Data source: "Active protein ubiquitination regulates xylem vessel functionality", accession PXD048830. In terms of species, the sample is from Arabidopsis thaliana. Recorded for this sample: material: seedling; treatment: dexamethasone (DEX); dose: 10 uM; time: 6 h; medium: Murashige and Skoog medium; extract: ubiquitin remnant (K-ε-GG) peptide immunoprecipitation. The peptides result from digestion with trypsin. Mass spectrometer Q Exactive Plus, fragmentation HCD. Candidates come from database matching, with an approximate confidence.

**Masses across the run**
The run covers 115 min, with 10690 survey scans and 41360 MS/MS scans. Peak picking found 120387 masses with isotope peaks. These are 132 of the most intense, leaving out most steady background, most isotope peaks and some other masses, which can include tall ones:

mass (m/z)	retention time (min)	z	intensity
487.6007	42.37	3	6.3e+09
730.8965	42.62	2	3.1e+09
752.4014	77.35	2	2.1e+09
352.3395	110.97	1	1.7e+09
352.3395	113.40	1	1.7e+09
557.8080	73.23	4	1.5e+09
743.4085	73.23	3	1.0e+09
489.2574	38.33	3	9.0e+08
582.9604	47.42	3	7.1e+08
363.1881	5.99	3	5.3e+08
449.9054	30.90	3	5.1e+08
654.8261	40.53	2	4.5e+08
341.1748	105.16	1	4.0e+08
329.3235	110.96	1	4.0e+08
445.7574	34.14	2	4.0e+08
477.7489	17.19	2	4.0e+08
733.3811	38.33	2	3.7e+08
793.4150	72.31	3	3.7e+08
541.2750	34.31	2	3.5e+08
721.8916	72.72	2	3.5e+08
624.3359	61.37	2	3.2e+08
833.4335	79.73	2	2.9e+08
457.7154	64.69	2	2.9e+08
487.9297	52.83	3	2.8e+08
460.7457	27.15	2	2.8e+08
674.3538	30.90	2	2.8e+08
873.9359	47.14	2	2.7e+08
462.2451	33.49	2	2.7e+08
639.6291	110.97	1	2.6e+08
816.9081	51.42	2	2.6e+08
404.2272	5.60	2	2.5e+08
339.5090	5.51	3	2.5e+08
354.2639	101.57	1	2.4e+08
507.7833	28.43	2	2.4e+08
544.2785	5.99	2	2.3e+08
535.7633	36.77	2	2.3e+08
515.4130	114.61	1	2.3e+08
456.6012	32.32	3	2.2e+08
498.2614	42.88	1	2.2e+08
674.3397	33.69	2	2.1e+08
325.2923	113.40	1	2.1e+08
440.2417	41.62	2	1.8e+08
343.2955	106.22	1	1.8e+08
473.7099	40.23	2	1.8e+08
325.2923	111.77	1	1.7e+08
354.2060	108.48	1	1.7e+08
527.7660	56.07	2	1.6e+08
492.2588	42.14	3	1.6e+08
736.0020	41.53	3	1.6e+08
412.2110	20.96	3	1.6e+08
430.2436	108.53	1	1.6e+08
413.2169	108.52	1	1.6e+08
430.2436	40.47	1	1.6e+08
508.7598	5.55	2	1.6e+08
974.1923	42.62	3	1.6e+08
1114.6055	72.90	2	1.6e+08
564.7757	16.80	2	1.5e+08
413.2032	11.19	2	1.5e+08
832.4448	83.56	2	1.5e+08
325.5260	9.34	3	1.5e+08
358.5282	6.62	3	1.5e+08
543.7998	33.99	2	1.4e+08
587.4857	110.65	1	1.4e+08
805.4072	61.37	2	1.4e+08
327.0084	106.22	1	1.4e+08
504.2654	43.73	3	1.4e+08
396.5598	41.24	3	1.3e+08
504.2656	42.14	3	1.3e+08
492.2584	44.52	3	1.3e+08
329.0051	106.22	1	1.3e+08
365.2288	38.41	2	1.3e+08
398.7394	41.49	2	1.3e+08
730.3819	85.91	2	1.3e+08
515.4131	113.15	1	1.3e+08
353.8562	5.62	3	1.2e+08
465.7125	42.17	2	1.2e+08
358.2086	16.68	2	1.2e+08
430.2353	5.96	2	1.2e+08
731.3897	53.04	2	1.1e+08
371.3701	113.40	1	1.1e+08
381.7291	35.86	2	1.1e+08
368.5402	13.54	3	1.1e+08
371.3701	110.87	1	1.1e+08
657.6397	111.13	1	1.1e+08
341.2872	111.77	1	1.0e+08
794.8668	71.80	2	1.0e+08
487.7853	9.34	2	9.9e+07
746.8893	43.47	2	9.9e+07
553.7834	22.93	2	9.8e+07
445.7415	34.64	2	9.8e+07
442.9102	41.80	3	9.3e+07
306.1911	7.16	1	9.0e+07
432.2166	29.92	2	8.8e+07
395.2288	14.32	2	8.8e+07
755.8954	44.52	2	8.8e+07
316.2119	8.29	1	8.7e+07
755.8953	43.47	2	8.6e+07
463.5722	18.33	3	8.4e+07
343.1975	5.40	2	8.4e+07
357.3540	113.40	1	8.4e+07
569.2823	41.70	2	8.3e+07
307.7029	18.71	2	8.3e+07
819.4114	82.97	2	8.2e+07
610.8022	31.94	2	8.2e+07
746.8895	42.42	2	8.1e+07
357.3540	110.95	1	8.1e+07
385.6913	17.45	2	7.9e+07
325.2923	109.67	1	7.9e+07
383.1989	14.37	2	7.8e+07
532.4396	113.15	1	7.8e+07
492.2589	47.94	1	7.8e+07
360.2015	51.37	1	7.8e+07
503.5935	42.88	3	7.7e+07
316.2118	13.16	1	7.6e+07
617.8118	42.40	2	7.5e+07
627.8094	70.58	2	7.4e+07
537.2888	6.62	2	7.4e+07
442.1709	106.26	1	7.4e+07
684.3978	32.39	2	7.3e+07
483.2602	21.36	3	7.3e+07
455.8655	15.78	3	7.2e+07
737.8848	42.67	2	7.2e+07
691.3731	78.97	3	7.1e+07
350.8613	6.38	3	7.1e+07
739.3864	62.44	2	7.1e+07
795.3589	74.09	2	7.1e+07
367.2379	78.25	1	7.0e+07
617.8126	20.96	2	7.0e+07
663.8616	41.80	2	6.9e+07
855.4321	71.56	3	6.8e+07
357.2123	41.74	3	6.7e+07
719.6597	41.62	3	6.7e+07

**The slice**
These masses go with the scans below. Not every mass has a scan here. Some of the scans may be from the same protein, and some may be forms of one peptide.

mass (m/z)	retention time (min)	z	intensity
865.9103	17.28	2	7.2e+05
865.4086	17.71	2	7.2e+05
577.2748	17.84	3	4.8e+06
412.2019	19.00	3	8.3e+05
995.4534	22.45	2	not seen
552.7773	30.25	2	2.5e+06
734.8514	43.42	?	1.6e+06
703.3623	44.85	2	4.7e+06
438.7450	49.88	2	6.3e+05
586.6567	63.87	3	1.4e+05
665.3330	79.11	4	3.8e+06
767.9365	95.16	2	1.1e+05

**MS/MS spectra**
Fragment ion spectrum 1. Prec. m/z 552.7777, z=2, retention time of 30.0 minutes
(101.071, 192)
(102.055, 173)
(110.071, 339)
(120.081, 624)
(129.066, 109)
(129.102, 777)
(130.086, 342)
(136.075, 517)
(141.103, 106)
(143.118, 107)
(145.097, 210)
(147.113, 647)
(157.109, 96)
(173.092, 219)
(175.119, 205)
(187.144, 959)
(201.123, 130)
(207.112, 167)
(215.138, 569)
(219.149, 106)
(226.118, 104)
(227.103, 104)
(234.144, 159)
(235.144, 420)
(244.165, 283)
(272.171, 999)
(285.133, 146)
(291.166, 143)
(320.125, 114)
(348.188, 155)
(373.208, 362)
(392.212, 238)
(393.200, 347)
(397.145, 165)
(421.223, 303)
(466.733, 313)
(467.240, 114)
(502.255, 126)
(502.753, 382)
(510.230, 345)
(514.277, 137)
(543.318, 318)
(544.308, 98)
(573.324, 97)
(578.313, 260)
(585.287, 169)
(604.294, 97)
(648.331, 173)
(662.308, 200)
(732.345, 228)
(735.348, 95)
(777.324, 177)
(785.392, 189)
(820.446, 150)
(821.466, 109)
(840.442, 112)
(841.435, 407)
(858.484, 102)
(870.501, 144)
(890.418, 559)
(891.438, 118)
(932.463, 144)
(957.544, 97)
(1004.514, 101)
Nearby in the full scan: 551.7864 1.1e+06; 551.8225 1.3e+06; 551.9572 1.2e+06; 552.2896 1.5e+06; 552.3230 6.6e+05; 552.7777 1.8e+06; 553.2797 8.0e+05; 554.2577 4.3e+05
Ranking:
* TAFHFQPEK (very strong)
Source protein: Acid beta-fructofuranosidase 3, vacuolar (BFRUCT3, Q43348)
Ion assignments: 147.113 -> y1, 373.208 -> y3, 648.331 -> y5, 785.392 -> y6, 393.200 -> y6^2+, 932.463 -> y7, 466.733 -> y7^2+, 502.255 -> y8^2+, 173.092 -> b2, 604.294 -> b5, 732.345 -> b6, 129.102 -> y1-18, 130.086 -> y1-17, 145.097 -> a2, 101.071 -> Q immonium, 102.055 -> E immonium, 110.071 -> H immonium, 120.081 -> F immonium

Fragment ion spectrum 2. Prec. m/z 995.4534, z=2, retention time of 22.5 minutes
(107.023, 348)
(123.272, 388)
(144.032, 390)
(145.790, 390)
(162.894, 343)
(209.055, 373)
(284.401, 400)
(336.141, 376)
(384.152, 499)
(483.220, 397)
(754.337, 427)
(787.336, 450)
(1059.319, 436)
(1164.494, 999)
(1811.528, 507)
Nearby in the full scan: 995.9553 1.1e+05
Ranking:
* (pyro)-QTGNVTK(gg)GQTDTDESSPK (weak)
Source protein: Cullin-associated NEDD8-dissociated protein 1 (CAND1, Q8L5Y6), if the peptide is right
Ion assignments: 1164.494 -> y11, 754.337 -> y13^2+, 384.152 -> b4, 483.220 -> b5

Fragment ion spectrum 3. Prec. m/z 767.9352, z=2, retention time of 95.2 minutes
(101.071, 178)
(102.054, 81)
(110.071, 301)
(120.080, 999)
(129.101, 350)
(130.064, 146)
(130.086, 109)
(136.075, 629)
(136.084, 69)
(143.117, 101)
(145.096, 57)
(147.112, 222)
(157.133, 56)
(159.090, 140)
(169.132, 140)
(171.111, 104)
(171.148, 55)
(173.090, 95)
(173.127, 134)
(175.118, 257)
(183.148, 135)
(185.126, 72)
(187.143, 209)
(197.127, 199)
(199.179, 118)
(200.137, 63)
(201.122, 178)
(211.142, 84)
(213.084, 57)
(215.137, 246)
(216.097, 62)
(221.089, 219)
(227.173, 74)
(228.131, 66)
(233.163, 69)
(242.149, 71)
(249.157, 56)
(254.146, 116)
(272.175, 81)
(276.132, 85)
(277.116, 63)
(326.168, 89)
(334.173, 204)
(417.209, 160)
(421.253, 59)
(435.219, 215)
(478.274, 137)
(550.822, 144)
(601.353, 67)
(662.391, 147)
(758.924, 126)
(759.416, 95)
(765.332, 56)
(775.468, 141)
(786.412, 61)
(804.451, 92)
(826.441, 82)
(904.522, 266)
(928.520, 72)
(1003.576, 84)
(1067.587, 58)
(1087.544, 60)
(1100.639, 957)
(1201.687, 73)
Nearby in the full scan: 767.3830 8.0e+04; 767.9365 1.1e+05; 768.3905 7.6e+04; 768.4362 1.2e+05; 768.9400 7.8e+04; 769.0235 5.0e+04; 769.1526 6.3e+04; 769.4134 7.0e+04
Ranking:
* YGLTPVELALGFVR (very strong)
Source protein: F19P19.12 protein (F19P19.12, P93818)
Ion assignments: 175.118 -> y1, 421.253 -> y3, 478.274 -> y4, 662.391 -> y6, 775.468 -> y7, 904.522 -> y8, 1003.576 -> y9, 1100.639 -> y10, 550.822 -> y10^2+, 1201.687 -> y11, 601.353 -> y11^2+, 221.089 -> b2, 334.173 -> b3, 435.219 -> b4, 417.209 -> b4-18, 758.924 -> parent-18^2+, 759.416 -> parent-17^2+, 143.117 -> int(GL-28), 157.133 -> int(LA-28), 169.132 -> int(PV-28), 171.111 -> int(GL), 185.126 -> int(LA), 187.143 -> int(LT-28), 197.127 -> int(PV), 215.137 -> int(LT), 242.149 -> int(ALG), 326.168 -> int(PVE), 102.054 -> E immonium, 120.080 -> F immonium, 136.075 -> Y immonium

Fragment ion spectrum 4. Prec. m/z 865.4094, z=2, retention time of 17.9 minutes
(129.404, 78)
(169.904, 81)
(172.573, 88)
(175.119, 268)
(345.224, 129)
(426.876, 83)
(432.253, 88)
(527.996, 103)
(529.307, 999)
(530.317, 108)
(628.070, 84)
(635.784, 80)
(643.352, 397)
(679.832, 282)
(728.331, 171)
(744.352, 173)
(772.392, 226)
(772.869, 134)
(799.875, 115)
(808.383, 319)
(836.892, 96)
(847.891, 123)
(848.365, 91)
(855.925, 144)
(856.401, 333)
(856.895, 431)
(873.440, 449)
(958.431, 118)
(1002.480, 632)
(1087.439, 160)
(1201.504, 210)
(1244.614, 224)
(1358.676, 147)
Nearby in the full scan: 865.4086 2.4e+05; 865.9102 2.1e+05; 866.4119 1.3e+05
Ranking:
* GGAGENK(gg)ETENPSGIR (very strong)
Source protein: Plant UBX domain-containing protein 5 (PUX5, Q7Y175)
Ion assignments: 175.119 -> y1, 345.224 -> y3, 432.253 -> y4, 529.307 -> y5, 643.352 -> y6, 772.392 -> y7, 873.440 -> y8, 1002.480 -> y9, 1244.614 -> y10, 1358.676 -> y11, 679.832 -> y11^2+, 744.352 -> y12^2+, 772.869 -> y13^2+, 808.383 -> y14^2+, 836.892 -> y15^2+, 728.331 -> b7, 958.431 -> b9, 1201.504 -> b11, 799.875 -> y14-17^2+, 856.401 -> parent-18^2+, 856.895 -> parent-17^2+

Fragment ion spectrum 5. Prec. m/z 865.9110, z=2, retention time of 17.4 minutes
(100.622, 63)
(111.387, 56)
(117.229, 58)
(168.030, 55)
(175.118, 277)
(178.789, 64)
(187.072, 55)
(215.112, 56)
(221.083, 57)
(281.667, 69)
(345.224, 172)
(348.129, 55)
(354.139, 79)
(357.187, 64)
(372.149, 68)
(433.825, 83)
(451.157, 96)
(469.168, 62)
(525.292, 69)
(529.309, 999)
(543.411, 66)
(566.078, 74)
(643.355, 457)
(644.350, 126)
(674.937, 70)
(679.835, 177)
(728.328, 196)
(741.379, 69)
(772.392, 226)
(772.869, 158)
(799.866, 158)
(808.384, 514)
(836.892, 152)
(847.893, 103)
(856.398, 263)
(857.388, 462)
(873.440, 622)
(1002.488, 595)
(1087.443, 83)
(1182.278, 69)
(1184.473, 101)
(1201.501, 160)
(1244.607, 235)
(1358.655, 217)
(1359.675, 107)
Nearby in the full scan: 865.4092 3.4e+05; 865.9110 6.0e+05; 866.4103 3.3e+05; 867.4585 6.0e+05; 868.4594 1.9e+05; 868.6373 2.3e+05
Ranking:
* GGAGENK(gg)ETENPSGIR at M+1 (very strong)
Source protein: Plant UBX domain-containing protein 5 (PUX5, Q7Y175)
Ion assignments: 175.118 -> y1, 345.224 -> y3, 529.309 -> y5, 643.355 -> y6, 772.392 -> y7, 873.440 -> y8, 1002.488 -> y9, 1244.607 -> y10, 1358.655 -> y11, 679.835 -> y11^2+, 772.869 -> y13^2+, 808.384 -> y14^2+, 836.892 -> y15^2+, 372.149 -> b5, 728.328 -> b7, 857.388 -> b8, 1201.501 -> b11, 799.866 -> y14-17^2+, 354.139 -> b5-18, 469.168 -> b6-17, 1184.473 -> b11-17, 856.398 -> parent-18^2+, 187.072 -> int(GE), 357.187 -> int(NK(gg))

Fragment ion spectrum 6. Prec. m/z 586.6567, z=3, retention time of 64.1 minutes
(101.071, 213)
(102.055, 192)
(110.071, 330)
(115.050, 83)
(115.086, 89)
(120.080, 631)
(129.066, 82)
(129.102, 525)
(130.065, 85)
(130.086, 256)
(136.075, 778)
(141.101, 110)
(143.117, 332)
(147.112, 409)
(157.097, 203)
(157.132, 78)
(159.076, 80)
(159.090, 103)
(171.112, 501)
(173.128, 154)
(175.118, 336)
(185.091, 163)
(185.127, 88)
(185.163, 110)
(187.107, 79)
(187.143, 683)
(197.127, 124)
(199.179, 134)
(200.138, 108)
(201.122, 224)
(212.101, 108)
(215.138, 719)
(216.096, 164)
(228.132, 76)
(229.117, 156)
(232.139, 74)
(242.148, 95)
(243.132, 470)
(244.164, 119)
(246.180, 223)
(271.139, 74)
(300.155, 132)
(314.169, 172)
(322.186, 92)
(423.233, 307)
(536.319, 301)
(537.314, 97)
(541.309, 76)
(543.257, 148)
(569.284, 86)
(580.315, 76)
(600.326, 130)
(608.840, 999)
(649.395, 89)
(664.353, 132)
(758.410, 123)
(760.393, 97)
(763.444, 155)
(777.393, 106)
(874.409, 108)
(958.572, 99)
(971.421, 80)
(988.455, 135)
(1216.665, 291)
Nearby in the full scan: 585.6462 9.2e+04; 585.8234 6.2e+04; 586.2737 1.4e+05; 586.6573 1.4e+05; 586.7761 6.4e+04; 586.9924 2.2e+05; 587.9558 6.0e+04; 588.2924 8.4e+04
Ranking:
* IEAVEPNK(gg)NLITFR (very strong)
Source protein: MLP-like protein 28 (MLP28, Q9SSK9)
Ion assignments: 175.118 -> y1, 322.186 -> y2, 423.233 -> y3, 536.319 -> y4, 649.395 -> y5, 763.444 -> y6, 1216.665 -> y9, 608.840 -> y9^2+, 758.410 -> y12^2+, 243.132 -> b2, 314.169 -> b3, 600.326 -> y9-17^2+, 664.353 -> y10-18^2+, 215.138 -> a2, 300.155 -> int(EAV), 102.055 -> E immonium, 120.080 -> F immonium

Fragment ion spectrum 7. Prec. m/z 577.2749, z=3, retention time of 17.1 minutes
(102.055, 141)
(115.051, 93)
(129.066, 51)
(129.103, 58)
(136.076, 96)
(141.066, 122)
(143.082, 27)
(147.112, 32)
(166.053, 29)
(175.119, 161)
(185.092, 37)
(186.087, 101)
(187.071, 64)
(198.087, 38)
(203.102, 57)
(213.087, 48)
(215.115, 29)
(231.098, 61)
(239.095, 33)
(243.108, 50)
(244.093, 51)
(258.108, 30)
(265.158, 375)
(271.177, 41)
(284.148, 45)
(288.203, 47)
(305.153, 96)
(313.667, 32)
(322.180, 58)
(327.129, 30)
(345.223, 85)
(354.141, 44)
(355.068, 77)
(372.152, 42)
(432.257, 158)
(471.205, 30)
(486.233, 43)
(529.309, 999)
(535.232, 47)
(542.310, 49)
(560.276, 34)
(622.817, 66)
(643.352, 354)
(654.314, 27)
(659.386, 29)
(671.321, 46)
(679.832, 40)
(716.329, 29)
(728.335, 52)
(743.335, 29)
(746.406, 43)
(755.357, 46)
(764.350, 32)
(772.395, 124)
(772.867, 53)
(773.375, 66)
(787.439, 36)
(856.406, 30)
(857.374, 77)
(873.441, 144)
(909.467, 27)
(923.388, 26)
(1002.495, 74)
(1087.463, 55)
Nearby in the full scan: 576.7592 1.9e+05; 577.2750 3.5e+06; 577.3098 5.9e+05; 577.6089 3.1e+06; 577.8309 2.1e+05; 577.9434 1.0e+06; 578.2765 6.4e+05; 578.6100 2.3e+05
Same neutral mass as scan 4, in a different charge state. Shared peaks include that scan's y3, y4, y5, y6, y7, y8, y11^2+ and y13^2+.
Ranking:
* GGAGENK(gg)ETENPSGIR (very strong)
Source protein: Plant UBX domain-containing protein 5 (PUX5, Q7Y175)
Ion assignments: 175.119 -> y1, 288.203 -> y2, 345.223 -> y3, 432.257 -> y4, 529.309 -> y5, 265.158 -> y5^2+, 643.352 -> y6, 322.180 -> y6^2+, 772.395 -> y7, 873.441 -> y8, 622.817 -> y10^2+, 679.832 -> y11^2+, 772.867 -> y13^2+, 115.051 -> b2, 186.087 -> b3, 243.108 -> b4, 372.152 -> b5, 728.335 -> b7, 857.374 -> b8, 1087.463 -> b10, 271.177 -> y2-17, 313.667 -> y6-17^2+, 671.321 -> y11-17^2+, 764.350 -> y13-17^2+, 354.141 -> b5-18, 471.205 -> b9-17^2+, 535.232 -> b10-18^2+, 215.115 -> a4, 129.066 -> int(GA), 185.092 -> int(PS), 187.071 -> int(GE), 203.102 -> int(ET-28), 213.087 -> int(ET-18), 231.098 -> int(ET), 244.093 -> int(EN), 258.108 -> int(AGE), 486.233 -> int(ENK(gg)), 102.055 -> E immonium, 773.375 -> y13^2+ M+1

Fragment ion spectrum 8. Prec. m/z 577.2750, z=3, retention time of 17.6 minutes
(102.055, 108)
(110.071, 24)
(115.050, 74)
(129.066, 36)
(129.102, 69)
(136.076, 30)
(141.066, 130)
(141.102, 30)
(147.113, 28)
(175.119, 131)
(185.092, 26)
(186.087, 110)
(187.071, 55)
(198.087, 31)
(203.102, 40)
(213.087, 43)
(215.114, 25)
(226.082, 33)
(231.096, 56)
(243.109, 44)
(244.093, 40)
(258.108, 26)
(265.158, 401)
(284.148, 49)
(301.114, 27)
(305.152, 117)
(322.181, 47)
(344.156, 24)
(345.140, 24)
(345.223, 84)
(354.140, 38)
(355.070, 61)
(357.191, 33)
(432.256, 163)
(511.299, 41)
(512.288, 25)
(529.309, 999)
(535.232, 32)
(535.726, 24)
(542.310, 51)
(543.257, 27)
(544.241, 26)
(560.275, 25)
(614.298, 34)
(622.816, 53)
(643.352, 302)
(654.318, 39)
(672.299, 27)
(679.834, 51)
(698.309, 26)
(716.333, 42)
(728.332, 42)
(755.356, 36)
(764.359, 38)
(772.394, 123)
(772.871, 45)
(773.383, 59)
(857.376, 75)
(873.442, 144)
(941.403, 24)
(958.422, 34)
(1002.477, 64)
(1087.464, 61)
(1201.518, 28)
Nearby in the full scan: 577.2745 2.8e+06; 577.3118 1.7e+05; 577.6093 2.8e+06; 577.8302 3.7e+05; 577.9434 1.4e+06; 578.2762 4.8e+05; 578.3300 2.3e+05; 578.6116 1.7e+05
The same precursor as scan 7. Shared peaks include scan 7's y5^2+, y6, y6^2+, y7, y8, y10^2+, y11^2+ and y13^2+.
Ranking:
* GGAGENK(gg)ETENPSGIR (very strong)
Source protein: Plant UBX domain-containing protein 5 (PUX5, Q7Y175)
Ion assignments: 175.119 -> y1, 345.223 -> y3, 432.256 -> y4, 529.309 -> y5, 265.158 -> y5^2+, 643.352 -> y6, 322.181 -> y6^2+, 772.394 -> y7, 873.442 -> y8, 1002.477 -> y9, 622.816 -> y10^2+, 679.834 -> y11^2+, 772.871 -> y13^2+, 115.050 -> b2, 186.087 -> b3, 243.109 -> b4, 728.332 -> b7, 857.376 -> b8, 958.422 -> b9, 1087.464 -> b10, 544.241 -> b10^2+, 1201.518 -> b11, 511.299 -> y5-18, 512.288 -> y5-17, 614.298 -> y10-17^2+, 764.359 -> y13-17^2+, 354.140 -> b5-18, 941.403 -> b9-17, 535.232 -> b10-18^2+, 535.726 -> b10-17^2+, 215.114 -> a4, 129.066 -> int(GA), 185.092 -> int(PS), 187.071 -> int(GE), 203.102 -> int(ET-28), 213.087 -> int(ET-18), 226.082 -> int(EN-18), 231.096 -> int(ET), 244.093 -> int(EN), 258.108 -> int(AGE), 301.114 -> int(GEN), 345.140 -> int(TEN), 357.191 -> int(NK(gg)), 102.055 -> E immonium

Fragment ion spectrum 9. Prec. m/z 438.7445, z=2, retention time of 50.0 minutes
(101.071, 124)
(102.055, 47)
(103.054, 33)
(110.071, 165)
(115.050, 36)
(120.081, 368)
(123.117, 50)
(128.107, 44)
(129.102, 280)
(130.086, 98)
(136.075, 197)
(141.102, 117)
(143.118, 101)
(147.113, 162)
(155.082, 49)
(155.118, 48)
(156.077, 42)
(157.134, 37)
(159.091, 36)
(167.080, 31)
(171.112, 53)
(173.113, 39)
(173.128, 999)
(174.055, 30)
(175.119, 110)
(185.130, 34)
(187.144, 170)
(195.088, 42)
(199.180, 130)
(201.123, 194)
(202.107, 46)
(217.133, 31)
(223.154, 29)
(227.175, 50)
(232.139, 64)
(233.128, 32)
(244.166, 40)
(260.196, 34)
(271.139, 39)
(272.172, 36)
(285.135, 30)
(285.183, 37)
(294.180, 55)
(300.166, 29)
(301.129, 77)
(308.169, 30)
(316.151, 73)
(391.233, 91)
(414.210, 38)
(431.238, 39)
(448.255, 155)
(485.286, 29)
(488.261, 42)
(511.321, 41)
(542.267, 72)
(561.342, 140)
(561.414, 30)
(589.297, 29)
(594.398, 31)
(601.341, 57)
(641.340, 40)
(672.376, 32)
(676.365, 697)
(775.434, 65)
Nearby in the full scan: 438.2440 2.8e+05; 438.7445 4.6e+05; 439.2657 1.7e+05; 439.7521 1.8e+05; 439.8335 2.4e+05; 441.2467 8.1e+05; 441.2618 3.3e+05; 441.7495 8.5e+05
Ranking:
* TVDLGPFK (very strong)
Source protein: Cullin-associated NEDD8-dissociated protein 1 (CAND1, Q8L5Y6)
Ion assignments: 147.113 -> y1, 294.180 -> y2, 391.233 -> y3, 448.255 -> y4, 561.342 -> y5, 676.365 -> y6, 775.434 -> y7, 201.123 -> b2, 316.151 -> b3, 129.102 -> y1-18, 130.086 -> y1-17, 173.128 -> a2, 143.118 -> int(LG-28), 155.082 -> int(GP), 171.112 -> int(LG), 120.081 -> F immonium

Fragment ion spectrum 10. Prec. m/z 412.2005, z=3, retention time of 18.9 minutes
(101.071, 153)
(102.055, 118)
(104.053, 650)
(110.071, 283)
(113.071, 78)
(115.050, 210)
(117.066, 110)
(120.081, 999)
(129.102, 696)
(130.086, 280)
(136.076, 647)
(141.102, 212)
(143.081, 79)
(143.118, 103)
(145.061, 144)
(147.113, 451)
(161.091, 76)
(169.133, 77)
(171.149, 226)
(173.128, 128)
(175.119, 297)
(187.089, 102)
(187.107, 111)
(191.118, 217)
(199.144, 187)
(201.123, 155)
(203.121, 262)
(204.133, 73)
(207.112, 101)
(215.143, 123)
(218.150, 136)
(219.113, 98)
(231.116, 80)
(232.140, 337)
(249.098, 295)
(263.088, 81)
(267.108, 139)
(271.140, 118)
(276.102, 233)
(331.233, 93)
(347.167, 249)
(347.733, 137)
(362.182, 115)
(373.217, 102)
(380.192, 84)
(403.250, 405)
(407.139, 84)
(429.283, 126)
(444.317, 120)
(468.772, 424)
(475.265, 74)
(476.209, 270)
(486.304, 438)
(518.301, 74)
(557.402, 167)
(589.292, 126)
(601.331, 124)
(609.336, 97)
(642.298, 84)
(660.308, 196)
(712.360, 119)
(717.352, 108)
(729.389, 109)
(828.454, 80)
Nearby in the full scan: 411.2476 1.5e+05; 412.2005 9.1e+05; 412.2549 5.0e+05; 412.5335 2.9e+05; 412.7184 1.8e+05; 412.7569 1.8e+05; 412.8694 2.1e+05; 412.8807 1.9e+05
Ranking:
* SGMMVQDPK(gg)K (very strong)
Source protein: Plant UBX domain-containing protein 5 (PUX5, Q7Y175)
Ion assignments: 147.113 -> y1, 486.304 -> y3, 601.331 -> y4, 729.389 -> y5, 828.454 -> y6, 145.061 -> b2, 276.102 -> b3, 407.139 -> b4, 129.102 -> y1-18, 130.086 -> y1-17, 712.360 -> y5-17, 117.066 -> a2, 101.071 -> Q immonium, 104.053 -> M immonium

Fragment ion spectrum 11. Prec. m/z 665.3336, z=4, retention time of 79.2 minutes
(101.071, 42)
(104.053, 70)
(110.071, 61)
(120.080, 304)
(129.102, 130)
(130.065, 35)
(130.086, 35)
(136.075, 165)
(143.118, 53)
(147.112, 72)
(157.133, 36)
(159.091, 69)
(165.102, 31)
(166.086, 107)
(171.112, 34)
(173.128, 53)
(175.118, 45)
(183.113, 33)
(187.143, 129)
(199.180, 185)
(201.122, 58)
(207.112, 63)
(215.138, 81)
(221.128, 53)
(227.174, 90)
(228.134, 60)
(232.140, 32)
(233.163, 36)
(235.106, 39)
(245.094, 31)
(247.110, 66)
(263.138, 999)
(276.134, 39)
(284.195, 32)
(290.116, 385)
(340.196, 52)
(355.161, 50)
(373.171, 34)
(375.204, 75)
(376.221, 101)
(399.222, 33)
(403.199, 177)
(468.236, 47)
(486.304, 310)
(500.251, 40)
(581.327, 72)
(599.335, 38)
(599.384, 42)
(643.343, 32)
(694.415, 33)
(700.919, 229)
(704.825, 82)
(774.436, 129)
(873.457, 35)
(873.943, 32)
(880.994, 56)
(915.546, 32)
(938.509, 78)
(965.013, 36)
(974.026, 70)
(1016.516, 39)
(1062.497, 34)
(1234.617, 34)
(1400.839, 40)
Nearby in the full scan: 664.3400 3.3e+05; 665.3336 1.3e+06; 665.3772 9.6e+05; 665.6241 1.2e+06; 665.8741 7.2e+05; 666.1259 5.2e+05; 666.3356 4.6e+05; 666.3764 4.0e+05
Ranking: unassigned

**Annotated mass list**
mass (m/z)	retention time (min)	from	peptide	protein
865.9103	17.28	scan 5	GGAGENK(gg)ETENPSGIR at M+1	PUX5
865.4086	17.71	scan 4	GGAGENK(gg)ETENPSGIR	PUX5
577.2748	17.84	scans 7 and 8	GGAGENK(gg)ETENPSGIR	PUX5
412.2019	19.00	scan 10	SGMMVQDPK(gg)K	PUX5
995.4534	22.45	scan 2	(pyro)-QTGNVTK(gg)GQTDTDESSPK (only a guess)	CAND1, if the peptide is right
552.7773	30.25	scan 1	TAFHFQPEK	BFRUCT3
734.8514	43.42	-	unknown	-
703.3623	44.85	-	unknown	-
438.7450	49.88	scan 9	TVDLGPFK	CAND1
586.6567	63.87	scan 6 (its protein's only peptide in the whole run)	IEAVEPNK(gg)NLITFR	MLP28 (rests on one peptide)
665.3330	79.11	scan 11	unknown	-
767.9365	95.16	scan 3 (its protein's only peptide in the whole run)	YGLTPVELALGFVR	F19P19.12 (rests on one peptide)

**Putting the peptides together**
- Scans 4, 5, 7, 8 and 10: 2 peptides of Plant UBX domain-containing protein 5 (PUX5, Q7Y175). These scans cover residues 109-124 and 166-175 of its 421 residues.